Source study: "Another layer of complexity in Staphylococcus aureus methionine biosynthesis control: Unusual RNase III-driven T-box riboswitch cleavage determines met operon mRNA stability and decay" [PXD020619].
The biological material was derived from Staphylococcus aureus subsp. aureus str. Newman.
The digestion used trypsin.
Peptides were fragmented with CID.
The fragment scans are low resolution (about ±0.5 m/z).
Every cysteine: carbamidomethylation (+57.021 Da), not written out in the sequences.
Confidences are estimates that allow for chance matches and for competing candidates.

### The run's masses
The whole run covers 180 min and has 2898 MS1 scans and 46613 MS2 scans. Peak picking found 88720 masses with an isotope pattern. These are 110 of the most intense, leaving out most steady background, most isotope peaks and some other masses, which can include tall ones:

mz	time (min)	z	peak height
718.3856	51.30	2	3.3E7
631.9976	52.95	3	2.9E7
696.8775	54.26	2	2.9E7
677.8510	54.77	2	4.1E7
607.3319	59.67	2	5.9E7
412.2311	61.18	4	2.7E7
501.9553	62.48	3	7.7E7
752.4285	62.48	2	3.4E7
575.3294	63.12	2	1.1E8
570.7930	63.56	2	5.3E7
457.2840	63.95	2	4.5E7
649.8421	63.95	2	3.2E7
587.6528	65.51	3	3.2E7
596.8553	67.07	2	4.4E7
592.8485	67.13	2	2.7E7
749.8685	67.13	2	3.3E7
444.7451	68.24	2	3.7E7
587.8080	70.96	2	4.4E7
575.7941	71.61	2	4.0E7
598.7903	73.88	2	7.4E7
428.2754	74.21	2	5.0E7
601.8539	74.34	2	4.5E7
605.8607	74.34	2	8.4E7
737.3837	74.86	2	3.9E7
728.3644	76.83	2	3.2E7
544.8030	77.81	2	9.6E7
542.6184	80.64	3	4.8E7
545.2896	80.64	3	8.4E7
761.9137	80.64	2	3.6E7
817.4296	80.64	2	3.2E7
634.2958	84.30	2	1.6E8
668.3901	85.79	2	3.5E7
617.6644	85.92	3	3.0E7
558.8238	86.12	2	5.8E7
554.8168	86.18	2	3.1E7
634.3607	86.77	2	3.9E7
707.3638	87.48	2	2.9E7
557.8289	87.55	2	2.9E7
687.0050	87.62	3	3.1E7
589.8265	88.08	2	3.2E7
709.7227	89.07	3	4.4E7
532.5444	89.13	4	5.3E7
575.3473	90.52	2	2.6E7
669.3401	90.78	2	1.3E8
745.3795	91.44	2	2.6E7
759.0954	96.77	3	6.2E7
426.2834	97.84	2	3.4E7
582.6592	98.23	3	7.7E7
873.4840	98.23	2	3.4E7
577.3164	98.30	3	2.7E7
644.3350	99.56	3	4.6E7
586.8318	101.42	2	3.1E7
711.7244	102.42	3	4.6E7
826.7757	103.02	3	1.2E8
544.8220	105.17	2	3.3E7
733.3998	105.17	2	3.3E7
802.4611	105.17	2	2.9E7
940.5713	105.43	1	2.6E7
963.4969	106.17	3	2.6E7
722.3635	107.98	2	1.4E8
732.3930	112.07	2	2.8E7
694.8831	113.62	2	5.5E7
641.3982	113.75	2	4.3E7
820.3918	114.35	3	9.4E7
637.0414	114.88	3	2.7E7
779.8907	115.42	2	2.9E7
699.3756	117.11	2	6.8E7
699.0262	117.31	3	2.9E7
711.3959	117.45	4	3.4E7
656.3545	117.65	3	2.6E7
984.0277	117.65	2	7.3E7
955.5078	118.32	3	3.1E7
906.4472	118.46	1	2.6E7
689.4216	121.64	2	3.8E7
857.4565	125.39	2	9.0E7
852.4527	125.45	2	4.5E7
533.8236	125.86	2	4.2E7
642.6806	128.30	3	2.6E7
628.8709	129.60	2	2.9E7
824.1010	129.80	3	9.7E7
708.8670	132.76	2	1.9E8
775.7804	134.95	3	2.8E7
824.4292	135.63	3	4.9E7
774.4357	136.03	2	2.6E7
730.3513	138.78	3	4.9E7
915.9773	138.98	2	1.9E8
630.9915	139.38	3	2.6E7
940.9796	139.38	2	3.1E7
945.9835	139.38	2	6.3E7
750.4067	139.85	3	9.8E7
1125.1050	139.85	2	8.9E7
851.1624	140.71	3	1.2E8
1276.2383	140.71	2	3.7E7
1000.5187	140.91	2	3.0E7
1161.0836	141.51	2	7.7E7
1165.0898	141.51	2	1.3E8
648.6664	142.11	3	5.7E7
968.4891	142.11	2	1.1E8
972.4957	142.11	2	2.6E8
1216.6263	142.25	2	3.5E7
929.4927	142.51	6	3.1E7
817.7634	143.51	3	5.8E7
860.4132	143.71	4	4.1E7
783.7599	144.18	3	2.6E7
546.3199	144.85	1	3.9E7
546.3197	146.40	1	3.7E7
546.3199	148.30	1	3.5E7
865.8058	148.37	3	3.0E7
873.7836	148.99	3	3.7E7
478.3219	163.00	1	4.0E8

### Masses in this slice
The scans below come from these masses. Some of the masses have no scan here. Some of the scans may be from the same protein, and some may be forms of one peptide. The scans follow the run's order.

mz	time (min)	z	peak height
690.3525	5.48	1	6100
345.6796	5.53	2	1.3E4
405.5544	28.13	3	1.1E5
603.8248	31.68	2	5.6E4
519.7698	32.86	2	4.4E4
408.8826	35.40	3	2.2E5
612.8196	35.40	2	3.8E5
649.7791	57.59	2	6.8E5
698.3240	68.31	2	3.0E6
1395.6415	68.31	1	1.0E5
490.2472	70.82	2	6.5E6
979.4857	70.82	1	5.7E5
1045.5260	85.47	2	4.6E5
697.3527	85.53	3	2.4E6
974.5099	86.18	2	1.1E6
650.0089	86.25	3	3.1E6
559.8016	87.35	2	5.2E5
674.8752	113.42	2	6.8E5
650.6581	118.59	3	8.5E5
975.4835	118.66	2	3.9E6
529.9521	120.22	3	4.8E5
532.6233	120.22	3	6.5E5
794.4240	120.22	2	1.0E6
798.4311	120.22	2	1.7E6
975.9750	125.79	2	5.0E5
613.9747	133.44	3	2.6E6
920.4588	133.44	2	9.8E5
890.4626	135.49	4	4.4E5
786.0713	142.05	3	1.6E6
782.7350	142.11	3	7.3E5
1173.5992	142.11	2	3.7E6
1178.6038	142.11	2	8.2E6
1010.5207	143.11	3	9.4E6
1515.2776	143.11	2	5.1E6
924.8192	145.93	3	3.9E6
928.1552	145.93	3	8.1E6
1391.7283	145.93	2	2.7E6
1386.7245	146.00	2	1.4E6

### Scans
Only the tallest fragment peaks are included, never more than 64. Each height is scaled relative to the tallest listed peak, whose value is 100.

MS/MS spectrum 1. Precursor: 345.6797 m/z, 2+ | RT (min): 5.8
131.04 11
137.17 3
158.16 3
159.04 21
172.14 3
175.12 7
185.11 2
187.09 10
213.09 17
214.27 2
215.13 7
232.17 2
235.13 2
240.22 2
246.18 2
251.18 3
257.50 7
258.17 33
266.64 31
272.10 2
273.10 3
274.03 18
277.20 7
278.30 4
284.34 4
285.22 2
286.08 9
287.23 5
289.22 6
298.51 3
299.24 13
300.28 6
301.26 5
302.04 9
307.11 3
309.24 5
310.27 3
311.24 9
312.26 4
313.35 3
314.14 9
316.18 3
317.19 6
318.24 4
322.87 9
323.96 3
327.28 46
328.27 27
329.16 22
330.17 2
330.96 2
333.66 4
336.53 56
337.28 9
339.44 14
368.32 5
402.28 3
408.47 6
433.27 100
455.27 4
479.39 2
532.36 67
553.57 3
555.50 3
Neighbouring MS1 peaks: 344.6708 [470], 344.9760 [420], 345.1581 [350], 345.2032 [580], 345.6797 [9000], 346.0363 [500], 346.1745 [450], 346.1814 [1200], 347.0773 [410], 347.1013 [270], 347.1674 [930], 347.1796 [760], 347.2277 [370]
Annotated peaks: y(1)+ = 175.12 | y(2)+ = 232.17 | y(3)+ = 289.22 | y(5)+ = 433.27 | y(6)+ = 532.36 | y(6)++ = 266.64 | b(2)+ = 159.04 | b(3)+ = 258.17 | b(5)+ = 402.28 | y(1)-NH3+ = 158.16 | y(2)-NH3+ = 215.13 | b(3)-H2O+ = 240.22 | b(4)-H2O+ = 327.28 | a(2)+ = 131.04 | precursor-H2O++ = 336.53
Best hit: SAVSGGGR
Match confidence: good

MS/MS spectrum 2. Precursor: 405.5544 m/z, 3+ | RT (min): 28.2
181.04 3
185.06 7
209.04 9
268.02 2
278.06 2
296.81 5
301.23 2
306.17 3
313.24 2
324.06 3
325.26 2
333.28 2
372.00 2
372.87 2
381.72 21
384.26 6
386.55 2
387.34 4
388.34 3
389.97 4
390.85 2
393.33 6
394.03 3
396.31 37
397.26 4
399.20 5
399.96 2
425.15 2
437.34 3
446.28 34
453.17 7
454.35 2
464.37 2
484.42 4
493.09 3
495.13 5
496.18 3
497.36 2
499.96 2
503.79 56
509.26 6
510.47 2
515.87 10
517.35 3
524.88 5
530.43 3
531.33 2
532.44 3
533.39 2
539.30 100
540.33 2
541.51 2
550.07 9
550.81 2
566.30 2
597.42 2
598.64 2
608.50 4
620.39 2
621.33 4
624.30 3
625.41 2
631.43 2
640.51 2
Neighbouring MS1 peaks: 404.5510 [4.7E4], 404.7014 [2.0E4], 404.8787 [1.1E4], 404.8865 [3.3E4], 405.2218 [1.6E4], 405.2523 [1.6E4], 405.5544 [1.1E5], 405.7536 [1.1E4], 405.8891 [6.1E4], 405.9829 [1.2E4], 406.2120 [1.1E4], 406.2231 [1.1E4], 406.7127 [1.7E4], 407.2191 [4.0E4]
Annotated peaks: y(1)+ = 185.06 | y(6)++ = 381.72 | y(8)++ = 503.79 | y(9)++ = 539.30 | b(2)+ = 209.04 | b(3)+ = 324.06 | b(4)+ = 453.17 | b(5)+ = 566.30 | b(9)++ = 515.87 | a(2)+ = 181.04 | y(7)++ or y(3)-H2O+ = 446.28 | b(4)+ M+1 = 454.35
Best hit: HADELNAIR[+10.0083]R[+10.0083]
Match confidence: firm

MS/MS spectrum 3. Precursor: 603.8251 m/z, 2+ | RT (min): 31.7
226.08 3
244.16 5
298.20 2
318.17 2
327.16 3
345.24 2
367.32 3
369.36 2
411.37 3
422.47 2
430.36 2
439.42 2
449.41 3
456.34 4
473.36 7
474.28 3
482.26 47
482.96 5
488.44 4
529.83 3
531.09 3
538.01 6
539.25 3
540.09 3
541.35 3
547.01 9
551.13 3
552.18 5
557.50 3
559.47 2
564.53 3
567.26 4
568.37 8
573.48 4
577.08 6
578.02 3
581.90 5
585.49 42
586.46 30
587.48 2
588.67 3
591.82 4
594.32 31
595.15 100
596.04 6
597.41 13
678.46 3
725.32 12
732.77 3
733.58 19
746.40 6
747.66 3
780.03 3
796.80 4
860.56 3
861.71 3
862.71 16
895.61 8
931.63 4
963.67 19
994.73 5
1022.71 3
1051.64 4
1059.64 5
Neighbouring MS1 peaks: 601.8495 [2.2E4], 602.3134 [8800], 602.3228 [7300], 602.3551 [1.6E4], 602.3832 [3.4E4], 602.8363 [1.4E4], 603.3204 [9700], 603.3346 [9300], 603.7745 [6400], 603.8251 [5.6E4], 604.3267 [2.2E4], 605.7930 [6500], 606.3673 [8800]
Annotated peaks: y(2)+ = 298.20 | y(3)+ = 411.37 | y(4)+ = 482.26 | y(5)+ = 597.41 | y(6)+ = 733.58 | y(7)+ = 862.71 | y(8)+ = 963.67 | y(9)++ = 547.01 | b(2)+ = 244.16 | b(3)+ = 345.24 | b(6)+ = 725.32 | b(9)+ = 1022.71 | b(2)-H2O+ = 226.08 | b(3)-H2O+ = 327.16 | b(4)-H2O+ = 456.34 | precursor-H2O++ = 595.15
Best hit: NETEK[+8.0142]DALIR[+10.0083]
Match confidence: firm

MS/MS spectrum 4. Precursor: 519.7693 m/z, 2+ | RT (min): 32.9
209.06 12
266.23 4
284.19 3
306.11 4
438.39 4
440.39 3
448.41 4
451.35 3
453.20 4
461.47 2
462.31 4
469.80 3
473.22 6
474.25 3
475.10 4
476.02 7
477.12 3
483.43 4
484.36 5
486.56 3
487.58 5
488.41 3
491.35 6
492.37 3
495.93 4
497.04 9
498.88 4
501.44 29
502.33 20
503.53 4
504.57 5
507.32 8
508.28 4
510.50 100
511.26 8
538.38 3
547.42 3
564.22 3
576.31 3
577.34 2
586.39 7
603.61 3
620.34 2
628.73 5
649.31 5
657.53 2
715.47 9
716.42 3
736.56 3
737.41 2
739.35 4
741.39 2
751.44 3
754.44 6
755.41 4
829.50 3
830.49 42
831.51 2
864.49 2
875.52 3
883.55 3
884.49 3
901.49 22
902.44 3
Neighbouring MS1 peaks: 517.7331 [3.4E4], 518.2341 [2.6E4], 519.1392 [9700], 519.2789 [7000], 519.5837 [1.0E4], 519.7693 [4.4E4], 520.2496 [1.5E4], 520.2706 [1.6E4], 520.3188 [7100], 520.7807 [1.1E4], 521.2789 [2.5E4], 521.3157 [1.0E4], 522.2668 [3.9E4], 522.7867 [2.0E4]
Annotated peaks: y(4)+ = 473.22 | y(5)+ = 586.39 | y(6)+ = 715.47 | y(7)+ = 830.49 | y(8)+ = 901.49 | b(2)+ = 209.06 | b(4)+ = 453.20 | b(7)+ = 751.44 | b(8)+ = 864.49 | y(8)-H2O+ = 883.55 | b(3)-H2O+ = 306.11 | precursor-H2O++ = 510.50 | y(6)+ M+1 = 716.42 | y(7)+ M+1 = 831.51 | y(8)+ M+1 = 902.44
Best hit: HADELNAIR
Match confidence: firm

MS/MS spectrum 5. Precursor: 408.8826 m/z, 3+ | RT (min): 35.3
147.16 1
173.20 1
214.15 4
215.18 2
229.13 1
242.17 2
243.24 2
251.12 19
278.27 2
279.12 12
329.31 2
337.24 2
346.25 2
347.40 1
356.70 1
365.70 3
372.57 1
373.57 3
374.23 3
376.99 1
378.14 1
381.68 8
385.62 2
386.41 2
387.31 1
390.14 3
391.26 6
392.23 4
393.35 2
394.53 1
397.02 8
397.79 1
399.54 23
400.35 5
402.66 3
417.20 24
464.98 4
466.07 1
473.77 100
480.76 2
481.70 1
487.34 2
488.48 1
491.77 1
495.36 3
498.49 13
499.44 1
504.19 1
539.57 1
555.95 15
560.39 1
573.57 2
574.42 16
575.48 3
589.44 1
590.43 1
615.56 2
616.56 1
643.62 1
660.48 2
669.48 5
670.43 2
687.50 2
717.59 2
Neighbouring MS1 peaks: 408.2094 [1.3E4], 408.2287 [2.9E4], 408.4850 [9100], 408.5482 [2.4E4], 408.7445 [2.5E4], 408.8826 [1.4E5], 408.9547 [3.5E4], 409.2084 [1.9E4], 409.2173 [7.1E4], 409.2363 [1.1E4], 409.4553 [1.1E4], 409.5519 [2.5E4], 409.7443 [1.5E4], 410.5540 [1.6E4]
Annotated peaks: y(4)+ = 495.36 | y(6)++ = 381.68 | y(7)++ = 417.20 | y(8)++ = 473.77 | b(2)+ = 279.12 | b(6)++ = 365.70 | b(3)-H2O+ = 374.23 | a(2)+ = 251.12
Best hit: DYLATR[+10.0083]PNEK[+8.0142]
Match confidence: firm

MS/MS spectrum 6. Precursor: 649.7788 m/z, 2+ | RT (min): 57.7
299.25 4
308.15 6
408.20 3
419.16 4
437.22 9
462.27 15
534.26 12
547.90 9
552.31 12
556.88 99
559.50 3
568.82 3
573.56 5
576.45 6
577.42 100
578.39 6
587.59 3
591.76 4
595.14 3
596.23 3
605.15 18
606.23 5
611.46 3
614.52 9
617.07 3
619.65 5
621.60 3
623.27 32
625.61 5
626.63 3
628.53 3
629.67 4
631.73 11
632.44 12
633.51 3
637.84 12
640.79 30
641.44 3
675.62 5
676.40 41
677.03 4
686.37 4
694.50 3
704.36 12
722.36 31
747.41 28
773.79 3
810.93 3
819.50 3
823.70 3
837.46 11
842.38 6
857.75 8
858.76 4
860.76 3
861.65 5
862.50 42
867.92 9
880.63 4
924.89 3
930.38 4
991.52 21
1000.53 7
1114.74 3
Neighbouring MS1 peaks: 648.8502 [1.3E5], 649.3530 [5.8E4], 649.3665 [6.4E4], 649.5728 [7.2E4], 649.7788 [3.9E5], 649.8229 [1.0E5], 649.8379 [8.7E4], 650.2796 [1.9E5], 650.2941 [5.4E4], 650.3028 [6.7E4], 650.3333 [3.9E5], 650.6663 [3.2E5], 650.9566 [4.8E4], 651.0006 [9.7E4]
Annotated peaks: y(2)+ = 299.25 | y(3)+ = 462.27 | y(4)+ = 577.42 | y(5)+ = 676.40 | y(6)+ = 747.41 | y(7)+ = 862.50 | y(8)+ = 991.52 | b(3)+ = 308.15 | b(4)+ = 437.22 | b(5)+ = 552.31 | b(6)+ = 623.27 | b(7)+ = 722.36 | b(8)+ = 837.46 | b(9)+ = 1000.53 | b(4)-H2O+ = 419.16 | b(5)-H2O+ = 534.26 | b(7)-H2O+ = 704.36 | precursor-H2O++ = 640.79 | y(4)+ M+1 = 578.39
Best hit: SGYEDAVDYNR[+10.0083]
Match confidence: firm

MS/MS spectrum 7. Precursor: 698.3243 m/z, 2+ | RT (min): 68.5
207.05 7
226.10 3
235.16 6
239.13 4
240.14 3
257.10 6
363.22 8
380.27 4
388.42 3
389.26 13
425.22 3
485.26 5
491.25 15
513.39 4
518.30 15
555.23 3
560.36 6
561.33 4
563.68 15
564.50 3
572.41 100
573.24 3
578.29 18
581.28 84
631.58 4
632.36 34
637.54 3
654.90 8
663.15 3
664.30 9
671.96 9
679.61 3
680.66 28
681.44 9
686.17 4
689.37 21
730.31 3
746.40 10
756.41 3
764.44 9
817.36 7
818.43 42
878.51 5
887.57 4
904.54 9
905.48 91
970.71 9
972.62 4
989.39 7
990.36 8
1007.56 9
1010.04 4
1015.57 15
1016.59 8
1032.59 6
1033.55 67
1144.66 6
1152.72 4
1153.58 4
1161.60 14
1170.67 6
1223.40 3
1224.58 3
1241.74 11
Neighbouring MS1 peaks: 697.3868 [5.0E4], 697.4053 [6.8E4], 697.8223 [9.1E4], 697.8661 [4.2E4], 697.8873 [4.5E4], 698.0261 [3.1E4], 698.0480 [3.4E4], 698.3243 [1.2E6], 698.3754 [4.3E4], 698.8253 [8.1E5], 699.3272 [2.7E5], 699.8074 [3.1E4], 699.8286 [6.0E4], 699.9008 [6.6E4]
Annotated peaks: y(2)+ = 226.10 | y(3)+ = 389.26 | y(4)+ = 518.30 | y(5)+ = 632.36 | y(6)+ = 818.43 | y(7)+ = 905.48 | y(8)+ = 1033.55 | y(9)+ = 1161.60 | y(9)++ = 581.28 | y(10)++ = 654.90 | b(2)+ = 235.16 | b(3)+ = 363.22 | b(4)+ = 491.25 | b(5)+ = 578.29 | b(6)+ = 764.44 | b(7)+ = 878.51 | b(8)+ = 1007.56 | b(9)+ = 1170.67 | b(10)+ = 1241.74 | y(7)-H2O+ = 887.57 | y(8)-H2O+ = 1015.57 | y(9)-NH3+ = 1144.66 | y(9)-H2O++ = 572.41 | b(5)-H2O+ = 560.36 | b(6)-H2O+ = 746.40 | b(8)-H2O+ = 989.39 | b(8)-NH3+ = 990.36 | precursor-H2O++ = 689.37
Best hit: SFQQSWNEYAK[+8.0142]
Match confidence: firm

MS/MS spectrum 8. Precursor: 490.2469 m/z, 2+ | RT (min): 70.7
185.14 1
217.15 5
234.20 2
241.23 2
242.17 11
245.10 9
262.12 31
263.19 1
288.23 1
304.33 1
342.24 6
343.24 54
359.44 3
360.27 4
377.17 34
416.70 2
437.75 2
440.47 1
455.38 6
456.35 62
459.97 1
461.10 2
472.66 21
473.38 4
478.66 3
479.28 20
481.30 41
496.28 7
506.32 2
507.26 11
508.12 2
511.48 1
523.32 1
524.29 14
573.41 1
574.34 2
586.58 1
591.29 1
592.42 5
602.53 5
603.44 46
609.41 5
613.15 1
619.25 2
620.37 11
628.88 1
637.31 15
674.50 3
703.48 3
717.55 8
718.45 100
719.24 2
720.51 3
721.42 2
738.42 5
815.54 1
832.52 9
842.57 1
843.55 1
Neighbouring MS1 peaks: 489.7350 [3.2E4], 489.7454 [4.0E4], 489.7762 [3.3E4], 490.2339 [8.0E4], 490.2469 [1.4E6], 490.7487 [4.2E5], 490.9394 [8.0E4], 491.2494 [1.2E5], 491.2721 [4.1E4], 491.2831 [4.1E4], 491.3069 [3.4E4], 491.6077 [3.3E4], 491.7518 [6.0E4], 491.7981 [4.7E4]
Annotated peaks: y(2)+ = 242.17 | y(3)+ = 343.24 | y(4)+ = 456.35 | y(5)+ = 603.44 | y(6)+ = 718.45 | y(7)+ = 832.52 | y(7)++ = 416.70 | b(2)+ = 262.12 | b(3)+ = 377.17 | b(4)+ = 524.29 | b(5)+ = 637.31 | b(6)+ = 738.42 | b(2)-NH3+ = 245.10 | b(3)-NH3+ = 360.27 | b(4)-H2O+ = 506.32 | b(4)-NH3+ = 507.26 | b(5)-NH3+ = 620.37 | b(6)-H2O+ = 720.51 | a(2)+ = 234.20 | a(4)+ = 496.28 | a(5)+ = 609.41 | precursor-H2O++ = 481.30 | b(4)-NH3+ M+1 = 508.12
Best hit: FNDFITGR[+10.0083]
Match confidence: firm

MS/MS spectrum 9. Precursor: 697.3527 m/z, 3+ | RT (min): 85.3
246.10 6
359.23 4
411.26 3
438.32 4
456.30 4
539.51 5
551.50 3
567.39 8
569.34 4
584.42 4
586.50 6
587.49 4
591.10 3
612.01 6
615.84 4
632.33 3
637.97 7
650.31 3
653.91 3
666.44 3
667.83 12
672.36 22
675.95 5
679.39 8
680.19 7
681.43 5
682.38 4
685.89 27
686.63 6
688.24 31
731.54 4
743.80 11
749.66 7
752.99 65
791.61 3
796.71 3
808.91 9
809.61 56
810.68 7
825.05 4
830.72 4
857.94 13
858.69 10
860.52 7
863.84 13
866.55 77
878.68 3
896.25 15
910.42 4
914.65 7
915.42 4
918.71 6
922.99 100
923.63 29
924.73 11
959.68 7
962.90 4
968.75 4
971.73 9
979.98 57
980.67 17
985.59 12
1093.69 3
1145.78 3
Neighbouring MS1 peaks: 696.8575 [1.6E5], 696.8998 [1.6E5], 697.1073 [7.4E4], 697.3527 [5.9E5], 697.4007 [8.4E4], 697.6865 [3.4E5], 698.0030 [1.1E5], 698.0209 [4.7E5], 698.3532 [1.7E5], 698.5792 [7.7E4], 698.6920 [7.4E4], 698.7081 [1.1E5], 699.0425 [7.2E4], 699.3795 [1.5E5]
Annotated peaks: y(10)++ = 637.97 | y(11)++ = 688.24 | y(12)++ = 752.99 | y(13)++ = 809.61 | y(14)++ = 866.55 | y(15)++ = 922.99 | y(16)++ = 979.98 | b(2)+ = 246.10 | b(3)+ = 359.23 | b(5)+ = 586.50 | y(11)-H2O++ = 679.39 | y(12)-H2O++ = 743.80 | b(5)-NH3+ = 569.34
Best hit: MNLNIETTTQDK[+8.0142]FYEVK[+8.0142]
Match confidence: firm

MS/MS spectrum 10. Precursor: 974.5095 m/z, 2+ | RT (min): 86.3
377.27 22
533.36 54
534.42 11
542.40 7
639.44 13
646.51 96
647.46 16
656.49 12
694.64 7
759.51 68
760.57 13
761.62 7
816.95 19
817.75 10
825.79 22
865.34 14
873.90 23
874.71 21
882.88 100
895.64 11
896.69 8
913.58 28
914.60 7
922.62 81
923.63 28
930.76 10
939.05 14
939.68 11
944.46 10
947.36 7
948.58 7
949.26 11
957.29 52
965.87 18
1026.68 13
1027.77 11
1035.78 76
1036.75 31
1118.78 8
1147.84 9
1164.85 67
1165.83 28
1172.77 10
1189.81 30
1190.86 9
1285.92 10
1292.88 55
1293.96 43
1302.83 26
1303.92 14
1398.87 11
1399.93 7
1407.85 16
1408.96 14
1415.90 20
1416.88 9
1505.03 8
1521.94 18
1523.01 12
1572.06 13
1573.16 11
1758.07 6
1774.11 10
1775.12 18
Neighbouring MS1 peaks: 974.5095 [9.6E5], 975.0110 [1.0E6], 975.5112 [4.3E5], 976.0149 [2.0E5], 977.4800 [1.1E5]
Annotated peaks: y(3)+ = 377.27 | y(5)+ = 533.36 | y(6)+ = 646.51 | y(7)+ = 759.51 | y(8)+ = 922.62 | y(9)+ = 1035.78 | y(10)+ = 1164.85 | y(11)+ = 1292.88 | y(12)+ = 1407.85 | y(13)+ = 1521.94 | y(14)++ = 825.79 | y(15)++ = 882.88 | y(16)++ = 939.05 | b(6)+ = 656.49 | b(8)+ = 913.58 | b(9)+ = 1026.68 | b(10)+ = 1189.81 | b(11)+ = 1302.83 | b(12)+ = 1415.90 | b(14)+ = 1572.06 | b(16)+ = 1774.11 | y(13)-NH3+ = 1505.03 | b(6)-NH3+ = 639.44 | b(8)-H2O+ = 895.64 | b(10)-NH3+ = 1172.77 | b(12)-NH3+ = 1398.87 | precursor-H2O++ = 965.87 | y(5)+ M+1 = 534.42 | y(6)+ M+1 = 647.46 | y(7)+ M+1 = 760.57 | b(8)+ M+1 = 914.60 | y(8)+ M+1 = 923.63 | y(9)+ M+1 = 1036.75 | y(10)+ M+1 = 1165.83 | b(10)+ M+1 = 1190.86 | y(11)+ M+1 = 1293.96 | b(11)+ M+1 = 1303.92 | b(12)-NH3+ M+1 = 1399.93 | y(12)+ M+1 = 1408.96 | b(12)+ M+1 = 1416.88 | y(13)+ M+1 = 1523.01 | b(14)+ M+1 = 1573.16
Best hit: ALNQNDKELYILGVSDR
Match confidence: firm

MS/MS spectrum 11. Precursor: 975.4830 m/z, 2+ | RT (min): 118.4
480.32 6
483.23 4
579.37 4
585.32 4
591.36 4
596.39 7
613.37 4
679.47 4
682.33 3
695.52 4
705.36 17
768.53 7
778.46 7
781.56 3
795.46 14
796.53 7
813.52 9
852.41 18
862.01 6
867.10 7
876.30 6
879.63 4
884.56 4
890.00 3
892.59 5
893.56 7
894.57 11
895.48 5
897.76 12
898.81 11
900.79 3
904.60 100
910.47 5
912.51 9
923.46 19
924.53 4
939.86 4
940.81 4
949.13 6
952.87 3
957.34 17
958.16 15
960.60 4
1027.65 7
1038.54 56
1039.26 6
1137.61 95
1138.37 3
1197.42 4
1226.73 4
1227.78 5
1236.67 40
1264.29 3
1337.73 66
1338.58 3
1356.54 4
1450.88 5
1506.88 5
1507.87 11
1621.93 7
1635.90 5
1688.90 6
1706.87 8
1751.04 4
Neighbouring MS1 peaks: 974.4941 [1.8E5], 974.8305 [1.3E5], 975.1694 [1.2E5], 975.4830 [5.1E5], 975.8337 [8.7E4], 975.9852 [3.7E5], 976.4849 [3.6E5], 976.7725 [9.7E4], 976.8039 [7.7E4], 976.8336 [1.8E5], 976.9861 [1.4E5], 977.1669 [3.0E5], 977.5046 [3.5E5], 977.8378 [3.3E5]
Annotated peaks: y(5)+ = 591.36 | y(6)+ = 705.36 | y(7)+ = 852.41 | y(8)+ = 923.46 | y(9)+ = 1038.54 | y(10)+ = 1137.61 | y(11)+ = 1236.67 | y(12)+ = 1337.73 | y(13)+ = 1450.88 | y(14)+ = 1507.87 | y(15)+ = 1621.93 | y(16)+ = 1751.04 | b(6)+ = 613.37 | b(8)+ = 813.52 | b(9)+ = 912.51 | b(10)+ = 1027.65 | b(14)+ = 1506.88 | b(15)+ = 1635.90 | b(16)+ = 1706.87 | b(5)-NH3+ = 483.23 | b(6)-NH3+ = 596.39 | b(8)-H2O+ = 795.46 | b(9)-H2O+ = 894.57 | b(12)-H2O+ = 1227.78 | b(16)-H2O+ = 1688.90 | a(6)+ = 585.32 | a(9)+ = 884.56 | y(8)+ M+1 = 924.53 | y(12)+ M+1 = 1338.58
Best hit: AQENGLTVVDAFNFEAPK
Match confidence: firm

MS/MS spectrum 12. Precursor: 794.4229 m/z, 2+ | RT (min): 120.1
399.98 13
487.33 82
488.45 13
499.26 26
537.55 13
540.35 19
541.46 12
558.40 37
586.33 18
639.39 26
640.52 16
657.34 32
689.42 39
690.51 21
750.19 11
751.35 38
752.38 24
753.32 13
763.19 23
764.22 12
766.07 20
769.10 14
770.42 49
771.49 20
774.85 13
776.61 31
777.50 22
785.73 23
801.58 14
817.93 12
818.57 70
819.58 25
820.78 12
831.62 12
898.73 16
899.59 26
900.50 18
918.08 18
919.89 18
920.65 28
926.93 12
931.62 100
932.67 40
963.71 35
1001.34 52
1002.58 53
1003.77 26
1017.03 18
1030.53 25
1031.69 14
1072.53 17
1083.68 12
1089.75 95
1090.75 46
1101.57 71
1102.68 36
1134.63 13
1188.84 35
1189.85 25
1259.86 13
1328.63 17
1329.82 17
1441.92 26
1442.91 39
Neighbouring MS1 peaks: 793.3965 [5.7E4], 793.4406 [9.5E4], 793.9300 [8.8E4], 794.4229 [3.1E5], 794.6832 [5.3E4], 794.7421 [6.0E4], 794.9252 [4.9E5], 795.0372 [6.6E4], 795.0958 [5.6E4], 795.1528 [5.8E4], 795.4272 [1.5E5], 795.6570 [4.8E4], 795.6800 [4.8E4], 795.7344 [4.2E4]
Annotated peaks: y(4)+ = 487.33 | y(5)+ = 558.40 | y(6)+ = 689.42 | y(7)+ = 818.57 | y(8)+ = 931.62 | y(9)+ = 1002.58 | y(10)+ = 1089.75 | y(11)+ = 1188.84 | y(12)+ = 1259.86 | y(15)++ = 766.07 | b(6)+ = 499.26 | b(7)+ = 586.33 | b(8)+ = 657.34 | b(9)+ = 770.42 | b(10)+ = 899.59 | b(11)+ = 1030.53 | b(12)+ = 1101.57 | b(14)+ = 1328.63 | y(5)-H2O+ = 540.35 | b(8)-H2O+ = 639.39 | precursor-H2O++ = 785.73 | y(4)+ M+1 = 488.45 | y(6)+ M+1 = 690.51 | b(9)+ M+1 = 771.49 | y(7)+ M+1 = 819.58 | b(10)+ M+1 = 900.50 | y(8)+ M+1 = 932.67 | y(9)+ M+1 = 1003.77 | b(11)+ M+1 = 1031.69 | y(10)+ M+1 = 1090.75 | b(12)+ M+1 = 1102.68 | y(11)+ M+1 = 1189.85 | b(14)+ M+1 = 1329.82
Best hit: GAEAAVSAIEMANLLK
Match confidence: firm

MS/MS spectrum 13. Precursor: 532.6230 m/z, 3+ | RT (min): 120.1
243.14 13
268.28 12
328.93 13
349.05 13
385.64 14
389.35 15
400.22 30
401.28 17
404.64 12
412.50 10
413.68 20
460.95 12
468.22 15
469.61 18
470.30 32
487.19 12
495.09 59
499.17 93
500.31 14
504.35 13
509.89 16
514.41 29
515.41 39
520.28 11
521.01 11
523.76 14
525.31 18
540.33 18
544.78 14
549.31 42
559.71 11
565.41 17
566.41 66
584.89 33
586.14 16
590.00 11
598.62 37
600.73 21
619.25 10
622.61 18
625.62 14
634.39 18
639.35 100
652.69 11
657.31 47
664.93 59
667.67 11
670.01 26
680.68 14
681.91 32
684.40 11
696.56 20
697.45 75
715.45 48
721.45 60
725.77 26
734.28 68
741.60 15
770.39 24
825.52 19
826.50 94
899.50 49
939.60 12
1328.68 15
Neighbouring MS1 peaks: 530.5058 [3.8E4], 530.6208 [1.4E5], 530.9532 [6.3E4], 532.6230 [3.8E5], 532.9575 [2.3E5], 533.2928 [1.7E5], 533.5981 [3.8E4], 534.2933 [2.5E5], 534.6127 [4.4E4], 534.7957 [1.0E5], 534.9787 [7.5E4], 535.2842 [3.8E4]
Against scan 12, this peptide measures about 8.02 Da heavier. Recurring here: that scan's b(6)+, b(8)+, b(9)+, b(10)+ and b(14)+. Shifted by that mass: scan 12's y(5)+ to 566.41, y(6)+ to 697.45, y(7)+ to 826.50, y(8)+ to 939.60.
Annotated peaks: y(2)+ = 268.28 | y(5)+ = 566.41 | y(6)+ = 697.45 | y(7)+ = 826.50 | y(8)+ = 939.60 | y(8)++ = 470.30 | y(10)++ = 549.31 | y(12)++ = 634.39 | y(13)++ = 670.01 | y(14)++ = 734.28 | b(5)+ = 400.22 | b(6)+ = 499.17 | b(8)+ = 657.31 | b(9)+ = 770.39 | b(9)++ = 385.64 | b(10)+ = 899.50 | b(14)+ = 1328.68 | b(14)++ = 664.93 | b(15)++ = 721.45 | y(10)-H2O++ = 540.33 | y(11)-H2O++ = 590.00 | b(8)-H2O+ = 639.35 | b(6)+ M+1 = 500.31
Best hit: GAEAAVSAIEMANLLK[+8.0142]
Match confidence: firm

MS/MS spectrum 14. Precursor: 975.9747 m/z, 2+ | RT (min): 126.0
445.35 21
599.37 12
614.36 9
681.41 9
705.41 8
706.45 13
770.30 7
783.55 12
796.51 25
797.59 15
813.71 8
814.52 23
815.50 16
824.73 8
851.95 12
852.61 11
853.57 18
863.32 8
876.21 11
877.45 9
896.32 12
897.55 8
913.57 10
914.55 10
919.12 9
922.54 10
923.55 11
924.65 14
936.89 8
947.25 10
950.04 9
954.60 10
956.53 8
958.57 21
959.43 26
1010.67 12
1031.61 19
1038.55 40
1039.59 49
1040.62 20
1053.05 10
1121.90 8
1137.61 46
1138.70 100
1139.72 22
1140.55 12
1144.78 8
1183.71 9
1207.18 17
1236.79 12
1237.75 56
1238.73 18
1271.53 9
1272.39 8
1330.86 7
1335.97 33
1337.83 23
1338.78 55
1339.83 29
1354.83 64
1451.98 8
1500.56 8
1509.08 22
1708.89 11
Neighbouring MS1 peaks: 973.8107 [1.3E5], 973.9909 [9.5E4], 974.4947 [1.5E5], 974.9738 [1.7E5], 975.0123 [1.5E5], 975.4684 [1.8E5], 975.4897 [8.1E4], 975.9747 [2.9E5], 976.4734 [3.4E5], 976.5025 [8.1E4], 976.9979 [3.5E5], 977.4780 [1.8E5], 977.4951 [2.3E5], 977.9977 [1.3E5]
Compared with scan 11, this peptide measures about 0.98 Da heavier. Shared peaks include scan 11's y(6)+, y(7)+, y(8)+, y(9)+, y(10)+, y(11)+ and y(12)+.
Annotated peaks: y(6)+ = 705.41 | y(7)+ = 852.61 | y(8)+ = 923.55 | y(9)+ = 1038.55 | y(10)+ = 1137.61 | y(11)+ = 1236.79 | y(12)+ = 1337.83 | b(6)+ = 614.36 | b(8)+ = 814.52 | b(9)+ = 913.57 | b(8)-H2O+ = 796.51 | b(10)-H2O+ = 1010.67
Best hit: AQEN[+0.9840]GLTVVDAFNFEAPK
Match confidence: good

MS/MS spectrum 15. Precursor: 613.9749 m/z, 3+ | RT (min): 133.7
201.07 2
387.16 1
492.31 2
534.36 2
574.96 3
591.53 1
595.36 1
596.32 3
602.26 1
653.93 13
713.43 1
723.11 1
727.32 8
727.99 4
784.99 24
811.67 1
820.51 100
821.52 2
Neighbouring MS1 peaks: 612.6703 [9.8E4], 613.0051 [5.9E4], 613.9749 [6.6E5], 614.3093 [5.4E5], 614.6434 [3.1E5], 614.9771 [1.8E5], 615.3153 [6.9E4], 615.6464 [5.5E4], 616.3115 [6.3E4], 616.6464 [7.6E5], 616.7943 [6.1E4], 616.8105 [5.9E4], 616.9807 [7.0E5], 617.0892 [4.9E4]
Annotated peaks: y(4)+ = 492.31 | y(9)++ = 574.96 | y(11)++ = 653.93 | y(12)++ = 727.32 | y(13)++ = 784.99 | y(14)++ = 820.51 | b(2)+ = 201.07 | b(4)+ = 387.16
Best hit: SLADFASLCFHVPFTK
Match confidence: firm

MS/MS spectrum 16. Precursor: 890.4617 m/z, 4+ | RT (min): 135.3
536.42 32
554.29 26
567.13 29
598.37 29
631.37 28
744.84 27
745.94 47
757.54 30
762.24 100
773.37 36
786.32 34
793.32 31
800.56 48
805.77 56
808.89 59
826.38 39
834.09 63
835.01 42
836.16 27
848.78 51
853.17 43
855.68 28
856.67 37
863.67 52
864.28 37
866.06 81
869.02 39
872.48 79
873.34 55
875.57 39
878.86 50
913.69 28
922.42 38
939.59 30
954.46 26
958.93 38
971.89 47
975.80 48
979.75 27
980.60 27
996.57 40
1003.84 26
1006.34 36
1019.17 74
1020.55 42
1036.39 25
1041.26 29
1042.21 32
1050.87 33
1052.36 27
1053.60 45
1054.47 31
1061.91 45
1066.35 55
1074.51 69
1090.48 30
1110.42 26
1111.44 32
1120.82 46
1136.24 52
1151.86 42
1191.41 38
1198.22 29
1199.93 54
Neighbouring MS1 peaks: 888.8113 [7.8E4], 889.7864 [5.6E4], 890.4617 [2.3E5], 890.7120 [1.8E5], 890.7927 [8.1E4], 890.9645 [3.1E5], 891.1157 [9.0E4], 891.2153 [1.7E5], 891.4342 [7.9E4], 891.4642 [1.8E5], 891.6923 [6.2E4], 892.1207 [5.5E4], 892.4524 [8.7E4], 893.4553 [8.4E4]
Annotated peaks: y(8)+ = 757.54 | y(20)++ = 1020.55 | b(5)+ = 554.29 | b(18)++ = 975.80 | b(19)++ = 1019.17
Best hit: QVDPNK[+8.0142]FLIGIGQTEMAVSPVNQDIVSMGANAAK[+8.0142]
Match confidence: tentative

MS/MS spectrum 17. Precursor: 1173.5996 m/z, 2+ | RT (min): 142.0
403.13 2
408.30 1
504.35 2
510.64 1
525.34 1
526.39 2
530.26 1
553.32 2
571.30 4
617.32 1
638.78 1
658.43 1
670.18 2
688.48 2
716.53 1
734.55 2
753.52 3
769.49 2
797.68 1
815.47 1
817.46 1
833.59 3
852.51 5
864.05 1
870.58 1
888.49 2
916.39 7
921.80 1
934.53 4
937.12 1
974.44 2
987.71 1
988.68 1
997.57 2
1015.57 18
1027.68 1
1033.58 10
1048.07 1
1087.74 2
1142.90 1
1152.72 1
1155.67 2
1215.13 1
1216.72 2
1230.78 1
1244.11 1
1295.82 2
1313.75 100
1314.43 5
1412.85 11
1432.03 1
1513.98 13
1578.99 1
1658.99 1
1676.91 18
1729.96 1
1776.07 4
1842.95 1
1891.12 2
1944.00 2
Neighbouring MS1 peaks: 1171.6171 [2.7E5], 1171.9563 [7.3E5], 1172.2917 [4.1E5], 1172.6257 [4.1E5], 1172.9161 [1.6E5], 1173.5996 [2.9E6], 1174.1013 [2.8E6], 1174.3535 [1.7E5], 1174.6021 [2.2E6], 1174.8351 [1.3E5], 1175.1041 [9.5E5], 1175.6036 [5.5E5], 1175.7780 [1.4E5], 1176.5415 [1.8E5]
Annotated peaks: y(3)+ = 403.13 | y(11)+ = 1313.75 | y(12)+ = 1412.85 | y(13)+ = 1513.98 | y(14)+ = 1676.91 | y(15)+ = 1776.07 | b(6)+ = 571.30 | b(7)+ = 670.18 | b(8)+ = 833.59 | b(9)+ = 934.53 | b(10)+ = 1033.58 | b(18)+ = 1944.00 | b(6)-H2O+ = 553.32 | b(9)-H2O+ = 916.39 | b(10)-H2O+ = 1015.57
Best hit: VGGELDVYTVPELEEVLTPMR
Match confidence: firm

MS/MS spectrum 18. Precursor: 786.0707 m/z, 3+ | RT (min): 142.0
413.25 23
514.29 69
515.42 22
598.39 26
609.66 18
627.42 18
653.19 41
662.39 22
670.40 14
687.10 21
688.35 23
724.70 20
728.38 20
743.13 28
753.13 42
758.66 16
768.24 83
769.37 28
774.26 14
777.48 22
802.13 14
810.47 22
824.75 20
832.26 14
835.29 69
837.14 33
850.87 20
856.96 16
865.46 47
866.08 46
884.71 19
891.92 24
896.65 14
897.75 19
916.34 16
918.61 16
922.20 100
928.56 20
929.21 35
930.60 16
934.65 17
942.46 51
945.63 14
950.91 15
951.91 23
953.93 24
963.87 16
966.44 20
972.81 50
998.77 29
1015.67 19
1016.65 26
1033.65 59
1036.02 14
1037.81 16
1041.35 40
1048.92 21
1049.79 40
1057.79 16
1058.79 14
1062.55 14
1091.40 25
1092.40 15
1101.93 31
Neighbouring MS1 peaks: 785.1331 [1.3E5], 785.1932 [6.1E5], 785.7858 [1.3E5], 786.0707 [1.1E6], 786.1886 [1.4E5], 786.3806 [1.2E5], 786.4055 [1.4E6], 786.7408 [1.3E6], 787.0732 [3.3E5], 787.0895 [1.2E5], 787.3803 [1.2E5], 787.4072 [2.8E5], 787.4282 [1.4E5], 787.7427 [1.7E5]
Against scan 17, this peptide measures about 10.01 Da heavier. Shared peaks include scan 17's b(7)+, b(9)+ and b(10)+. Shifted by that mass: scan 17's y(3)+ to 413.25.
Annotated peaks: y(3)+ = 413.25 | y(4)+ = 514.29 | y(5)+ = 627.42 | y(11)++ = 662.39 | y(16)++ = 950.91 | b(7)+ = 670.40 | b(9)+ = 934.65 | b(10)+ = 1033.65 | b(13)++ = 687.10 | b(16)++ = 865.46 | b(17)++ = 922.20 | b(18)++ = 972.81 | b(9)-H2O+ = 916.34 | y(4)+ M+1 = 515.42
Best hit: VGGELDVYTVPELEEVLTPMR[+10.0083]
Match confidence: good

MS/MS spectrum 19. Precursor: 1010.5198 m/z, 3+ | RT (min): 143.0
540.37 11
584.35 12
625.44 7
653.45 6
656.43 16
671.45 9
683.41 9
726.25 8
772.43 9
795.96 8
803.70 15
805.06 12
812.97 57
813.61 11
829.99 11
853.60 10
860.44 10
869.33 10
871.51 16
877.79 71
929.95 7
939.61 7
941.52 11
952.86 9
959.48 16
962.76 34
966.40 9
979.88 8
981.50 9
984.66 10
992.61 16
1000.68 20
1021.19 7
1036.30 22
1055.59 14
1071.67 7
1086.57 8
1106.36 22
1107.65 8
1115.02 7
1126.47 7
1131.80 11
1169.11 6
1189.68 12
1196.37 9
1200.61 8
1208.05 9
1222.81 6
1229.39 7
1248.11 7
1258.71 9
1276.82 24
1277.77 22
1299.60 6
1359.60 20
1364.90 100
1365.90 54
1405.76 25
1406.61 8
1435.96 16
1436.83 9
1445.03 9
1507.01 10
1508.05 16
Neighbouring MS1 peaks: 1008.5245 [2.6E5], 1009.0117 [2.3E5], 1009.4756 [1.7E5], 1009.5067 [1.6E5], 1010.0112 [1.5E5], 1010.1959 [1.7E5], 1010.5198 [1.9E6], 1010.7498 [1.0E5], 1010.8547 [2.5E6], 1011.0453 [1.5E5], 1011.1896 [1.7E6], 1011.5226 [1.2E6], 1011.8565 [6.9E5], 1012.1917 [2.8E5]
Annotated peaks: y(4)+ = 540.37 | y(5)+ = 653.45 | y(7)+ = 853.60 | y(8)+ = 1000.68 | y(11)+ = 1299.60 | y(14)++ = 812.97 | y(15)++ = 877.79 | y(17)++ = 962.76 | y(18)++ = 1036.30 | b(9)+ = 860.44 | b(10)+ = 959.48 | b(13)+ = 1276.82 | b(14)+ = 1405.76 | b(26)++ = 1359.60 | b(7)-H2O+ = 656.43 | b(10)-H2O+ = 941.52 | b(13)-H2O+ = 1258.71 | b(13)+ M+1 = 1277.77 | b(14)+ M+1 = 1406.61
Best hit: SGSIELSDAVFGIEPNNSVLFEAINLQR[+10.0083]
Match confidence: good

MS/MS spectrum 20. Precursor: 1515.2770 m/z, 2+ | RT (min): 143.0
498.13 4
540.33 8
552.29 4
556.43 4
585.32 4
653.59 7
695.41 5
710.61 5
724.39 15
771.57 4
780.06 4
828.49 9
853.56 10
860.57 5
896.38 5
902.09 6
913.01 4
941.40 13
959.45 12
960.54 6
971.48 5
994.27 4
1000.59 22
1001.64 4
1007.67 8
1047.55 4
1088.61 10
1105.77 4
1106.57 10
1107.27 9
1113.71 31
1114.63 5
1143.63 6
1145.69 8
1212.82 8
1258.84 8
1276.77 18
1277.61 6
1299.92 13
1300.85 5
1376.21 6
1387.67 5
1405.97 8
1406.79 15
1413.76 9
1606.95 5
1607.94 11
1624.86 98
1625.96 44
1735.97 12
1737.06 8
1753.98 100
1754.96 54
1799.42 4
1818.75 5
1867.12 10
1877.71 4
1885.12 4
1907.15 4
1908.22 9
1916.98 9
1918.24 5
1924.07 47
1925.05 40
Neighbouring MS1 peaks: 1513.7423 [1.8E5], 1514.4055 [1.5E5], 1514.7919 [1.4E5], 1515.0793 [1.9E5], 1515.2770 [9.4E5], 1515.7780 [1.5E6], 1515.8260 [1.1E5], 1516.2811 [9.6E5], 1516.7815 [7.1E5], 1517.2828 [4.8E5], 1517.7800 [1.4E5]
Same neutral mass as scan 19, at another charge and at about the same time. Shared peaks include that scan's b(9)+, b(10)+, b(13)+, y(4)+, y(5)+, y(7)+, y(8)+ and y(11)+.
Annotated peaks: y(4)+ = 540.33 | y(5)+ = 653.59 | y(6)+ = 724.39 | y(7)+ = 853.56 | y(8)+ = 1000.59 | y(9)+ = 1113.71 | y(10)+ = 1212.82 | y(11)+ = 1299.92 | y(12)+ = 1413.76 | y(14)+ = 1624.86 | y(15)+ = 1753.98 | y(16)+ = 1867.12 | y(17)+ = 1924.07 | b(9)+ = 860.57 | b(10)+ = 959.45 | b(11)+ = 1106.57 | b(13)+ = 1276.77 | b(19)+ = 1916.98 | y(14)-H2O+ = 1606.95 | y(14)-NH3+ = 1607.94 | y(15)-H2O+ = 1735.97 | y(17)-NH3+ = 1907.15 | b(10)-H2O+ = 941.40 | b(11)-H2O+ = 1088.61 | b(12)-H2O+ = 1145.69 | b(14)-H2O+ = 1387.67 | b(10)+ M+1 = 960.54 | y(8)+ M+1 = 1001.64 | y(9)+ M+1 = 1114.63 | b(13)+ M+1 = 1277.61 | y(11)+ M+1 = 1300.85 | y(14)+ M+1 = 1625.96 | y(15)-H2O+ M+1 = 1737.06 | y(15)+ M+1 = 1754.96 | y(17)+ M+1 = 1925.05
Best hit: SGSIELSDAVFGIEPNNSVLFEAINLQR[+10.0083]
Match confidence: firm

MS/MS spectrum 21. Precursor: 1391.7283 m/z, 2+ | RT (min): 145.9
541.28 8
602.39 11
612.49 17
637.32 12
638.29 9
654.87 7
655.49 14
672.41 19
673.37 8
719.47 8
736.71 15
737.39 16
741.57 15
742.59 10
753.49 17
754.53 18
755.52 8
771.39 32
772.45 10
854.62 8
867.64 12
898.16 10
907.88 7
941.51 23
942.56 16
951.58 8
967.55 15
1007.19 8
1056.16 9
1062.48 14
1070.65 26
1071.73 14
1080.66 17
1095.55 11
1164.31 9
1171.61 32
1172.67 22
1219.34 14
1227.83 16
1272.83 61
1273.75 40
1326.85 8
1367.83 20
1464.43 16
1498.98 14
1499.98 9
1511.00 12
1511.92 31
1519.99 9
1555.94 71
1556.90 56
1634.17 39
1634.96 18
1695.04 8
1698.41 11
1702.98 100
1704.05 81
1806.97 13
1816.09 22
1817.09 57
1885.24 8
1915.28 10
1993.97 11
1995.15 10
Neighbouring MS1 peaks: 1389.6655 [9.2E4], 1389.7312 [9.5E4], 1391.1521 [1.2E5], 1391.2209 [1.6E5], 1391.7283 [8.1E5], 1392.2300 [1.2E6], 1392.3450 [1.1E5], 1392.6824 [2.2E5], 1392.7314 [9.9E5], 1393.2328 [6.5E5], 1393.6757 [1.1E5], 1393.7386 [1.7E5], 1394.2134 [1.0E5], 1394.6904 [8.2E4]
Annotated peaks: y(5)+ = 612.49 | y(6)+ = 741.57 | y(7)+ = 854.62 | y(8)+ = 941.51 | y(9)+ = 1070.65 | y(10)+ = 1171.61 | y(11)+ = 1272.83 | y(13)+ = 1498.98 | y(14)+ = 1555.94 | y(15)+ = 1702.98 | y(16)+ = 1816.09 | y(17)+ = 1915.28 | y(19)++ = 1056.16 | b(6)+ = 672.41 | b(7)+ = 771.39 | b(9)+ = 967.55 | b(10)+ = 1080.66 | b(11)+ = 1227.83 | b(14)+ = 1511.00 | y(12)-H2O+ = 1367.83 | b(5)-NH3+ = 541.28 | b(6)-NH3+ = 655.49 | b(7)-H2O+ = 753.49 | b(7)-NH3+ = 754.53 | b(16)-H2O+ = 1695.04 | b(6)+ M+1 = 673.37 | b(7)-NH3+ M+1 = 755.52 | b(7)+ M+1 = 772.45 | y(8)+ M+1 = 942.56 | y(9)+ M+1 = 1071.73 | y(10)+ M+1 = 1172.67 | y(11)+ M+1 = 1273.75 | y(13)+ M+1 = 1499.98 | y(14)+ M+1 = 1556.90 | y(15)+ M+1 = 1704.05
Best hit: VNDQTNVPVIFGILTTESIEQAVER[+10.0083]
Match confidence: firm

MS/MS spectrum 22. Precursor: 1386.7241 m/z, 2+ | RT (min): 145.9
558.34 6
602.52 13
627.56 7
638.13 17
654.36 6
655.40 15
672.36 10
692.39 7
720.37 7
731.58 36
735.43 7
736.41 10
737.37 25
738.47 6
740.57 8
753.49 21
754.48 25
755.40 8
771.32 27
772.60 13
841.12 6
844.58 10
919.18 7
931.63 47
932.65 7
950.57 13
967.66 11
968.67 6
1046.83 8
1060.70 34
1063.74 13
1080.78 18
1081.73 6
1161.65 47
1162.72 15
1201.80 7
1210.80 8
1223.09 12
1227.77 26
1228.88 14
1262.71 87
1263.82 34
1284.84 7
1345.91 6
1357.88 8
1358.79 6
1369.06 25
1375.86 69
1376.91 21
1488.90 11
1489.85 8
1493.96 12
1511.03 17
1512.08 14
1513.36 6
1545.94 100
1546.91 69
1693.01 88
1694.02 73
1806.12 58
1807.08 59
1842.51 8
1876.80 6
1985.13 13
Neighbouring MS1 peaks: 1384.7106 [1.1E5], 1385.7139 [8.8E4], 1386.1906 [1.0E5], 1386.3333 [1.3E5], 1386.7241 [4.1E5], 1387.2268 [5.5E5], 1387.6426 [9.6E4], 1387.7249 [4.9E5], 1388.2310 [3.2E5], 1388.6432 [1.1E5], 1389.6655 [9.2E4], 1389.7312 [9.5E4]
Against scan 21, this peptide measures about 10.01 Da lighter. The peaks in common include scan 21's b(6)+, b(9)+, b(10)+, b(11)+ and b(14)+. Shifted by that mass: that scan's y(5)+ to 602.52, y(6)+ to 731.58, y(7)+ to 844.58, y(8)+ to 931.63, y(9)+ to 1060.70.
Annotated peaks: y(5)+ = 602.52 | y(6)+ = 731.58 | y(7)+ = 844.58 | y(8)+ = 931.63 | y(9)+ = 1060.70 | y(10)+ = 1161.65 | y(11)+ = 1262.71 | y(12)+ = 1375.86 | y(13)+ = 1488.90 | y(14)+ = 1545.94 | y(15)+ = 1693.01 | y(16)+ = 1806.12 | y(22)++ = 1223.09 | b(5)+ = 558.34 | b(6)+ = 672.36 | b(9)+ = 967.66 | b(10)+ = 1080.78 | b(11)+ = 1227.77 | b(12)+ = 1284.84 | b(14)+ = 1511.03 | y(12)-H2O+ = 1357.88 | y(18)-NH3+ = 1985.13 | b(6)-H2O+ = 654.36 | b(6)-NH3+ = 655.40 | b(7)-H2O+ = 753.49 | b(7)-NH3+ = 754.48 | b(9)-NH3+ = 950.57 | b(10)-NH3+ = 1063.74 | b(11)-NH3+ = 1210.80 | b(14)-NH3+ = 1493.96 | b(7)-NH3+ M+1 = 755.40 | y(8)+ M+1 = 932.65 | b(9)+ M+1 = 968.67 | b(10)+ M+1 = 1081.73 | y(10)+ M+1 = 1162.72 | b(11)+ M+1 = 1228.88 | y(11)+ M+1 = 1263.82 | y(12)+ M+1 = 1376.91 | y(13)+ M+1 = 1489.85 | b(14)+ M+1 = 1512.08 | y(14)+ M+1 = 1546.91 | y(15)+ M+1 = 1694.02 | y(16)+ M+1 = 1807.08
Best hit: VNDQTNVPVIFGILTTESIEQAVER
Match confidence: firm

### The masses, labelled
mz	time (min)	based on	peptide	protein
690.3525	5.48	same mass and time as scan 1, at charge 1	SAVSGGGR	rplD
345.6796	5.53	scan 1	SAVSGGGR	rplD
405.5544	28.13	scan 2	HADELNAIR[+10.0083]R[+10.0083]	nrdR
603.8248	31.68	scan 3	NETEK[+8.0142]DALIR[+10.0083]	8-oxo-dGTP diphosphatase (A0A0H3KAH9)
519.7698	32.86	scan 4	HADELNAIR	nrdR
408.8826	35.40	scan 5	DYLATR[+10.0083]PNEK[+8.0142]	mvaS
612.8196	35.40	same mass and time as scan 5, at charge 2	DYLATR[+10.0083]PNEK[+8.0142]	mvaS
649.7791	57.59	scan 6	SGYEDAVDYNR[+10.0083]	mvaS
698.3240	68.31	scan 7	SFQQSWNEYAK[+8.0142]	mvaS
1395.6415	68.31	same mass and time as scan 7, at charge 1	SFQQSWNEYAK[+8.0142]	mvaS
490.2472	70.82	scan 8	FNDFITGR[+10.0083]	ribH
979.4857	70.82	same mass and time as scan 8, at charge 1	FNDFITGR[+10.0083]	ribH
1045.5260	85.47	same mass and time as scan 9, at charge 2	MNLNIETTTQDK[+8.0142]FYEVK[+8.0142]	rsbV
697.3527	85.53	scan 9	MNLNIETTTQDK[+8.0142]FYEVK[+8.0142]	rsbV
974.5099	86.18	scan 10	ALNQNDKELYILGVSDR	rsbV
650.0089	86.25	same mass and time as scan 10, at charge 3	ALNQNDKELYILGVSDR	rsbV
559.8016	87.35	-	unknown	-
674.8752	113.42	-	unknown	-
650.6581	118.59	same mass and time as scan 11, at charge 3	AQENGLTVVDAFNFEAPK	rplD
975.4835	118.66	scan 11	AQENGLTVVDAFNFEAPK	rplD
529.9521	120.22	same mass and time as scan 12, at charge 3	GAEAAVSAIEMANLLK	ribH
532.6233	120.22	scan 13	GAEAAVSAIEMANLLK[+8.0142]	ribH
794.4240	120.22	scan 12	GAEAAVSAIEMANLLK	ribH
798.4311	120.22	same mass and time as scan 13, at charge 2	GAEAAVSAIEMANLLK[+8.0142]	ribH
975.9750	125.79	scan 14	AQEN[+0.9840]GLTVVDAFNFEAPK	rplD
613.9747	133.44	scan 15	SLADFASLCFHVPFTK	mvaS
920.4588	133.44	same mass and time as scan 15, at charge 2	SLADFASLCFHVPFTK	mvaS
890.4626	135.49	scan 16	QVDPNK[+8.0142]FLIGIGQTEMAVSPVNQDIVSMGANAAK[+8.0142] (only a guess)	mvaS, if the peptide is right
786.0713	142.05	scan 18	VGGELDVYTVPELEEVLTPMR[+10.0083]	rsbV
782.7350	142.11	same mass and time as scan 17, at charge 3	VGGELDVYTVPELEEVLTPMR	rsbV
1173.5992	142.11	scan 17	VGGELDVYTVPELEEVLTPMR	rsbV
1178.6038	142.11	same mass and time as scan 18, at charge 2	VGGELDVYTVPELEEVLTPMR[+10.0083]	rsbV
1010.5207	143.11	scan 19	SGSIELSDAVFGIEPNNSVLFEAINLQR[+10.0083]	rplD
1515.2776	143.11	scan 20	SGSIELSDAVFGIEPNNSVLFEAINLQR[+10.0083]	rplD
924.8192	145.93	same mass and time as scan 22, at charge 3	VNDQTNVPVIFGILTTESIEQAVER	ribH
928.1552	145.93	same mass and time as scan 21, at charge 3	VNDQTNVPVIFGILTTESIEQAVER[+10.0083]	ribH
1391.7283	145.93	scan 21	VNDQTNVPVIFGILTTESIEQAVER[+10.0083]	ribH
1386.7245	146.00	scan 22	VNDQTNVPVIFGILTTESIEQAVER	ribH

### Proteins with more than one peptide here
- Scans 1, 11, 14, 19 and 20: 3 peptides of Large ribosomal subunit protein uL4 (rplD, A6QJ91). These scans cover residues 14-41, 55-62 and 118-135 of its 207 residues.
- Scans 2 and 4: 2 peptides of Transcriptional repressor NrdR (nrdR, A6QHL9). These scans cover residues 18-27 of its 156 residues.
- Scans 5, 6, 7 and 15: 4 peptides of 3-hydroxy-3-methylglutaryl coenzyme A synthase (mvaS, A0A0H3KAI2). These scans cover residues 123-132, 208-218, 223-238 and 261-271 of its 388 residues. Scan 16 may belong here too.
- Scans 8, 12, 13, 21 and 22: 3 peptides of 6,7-dimethyl-8-ribityllumazine synthase (ribH, A6QHU9). These scans cover residues 21-28, 102-126 and 135-150 of its 154 residues.
- Scans 9, 10, 17 and 18: 3 peptides of Anti-sigma-B factor antagonist (rsbV, P66837). These scans cover residues 1-38 and 69-85 of its 108 residues.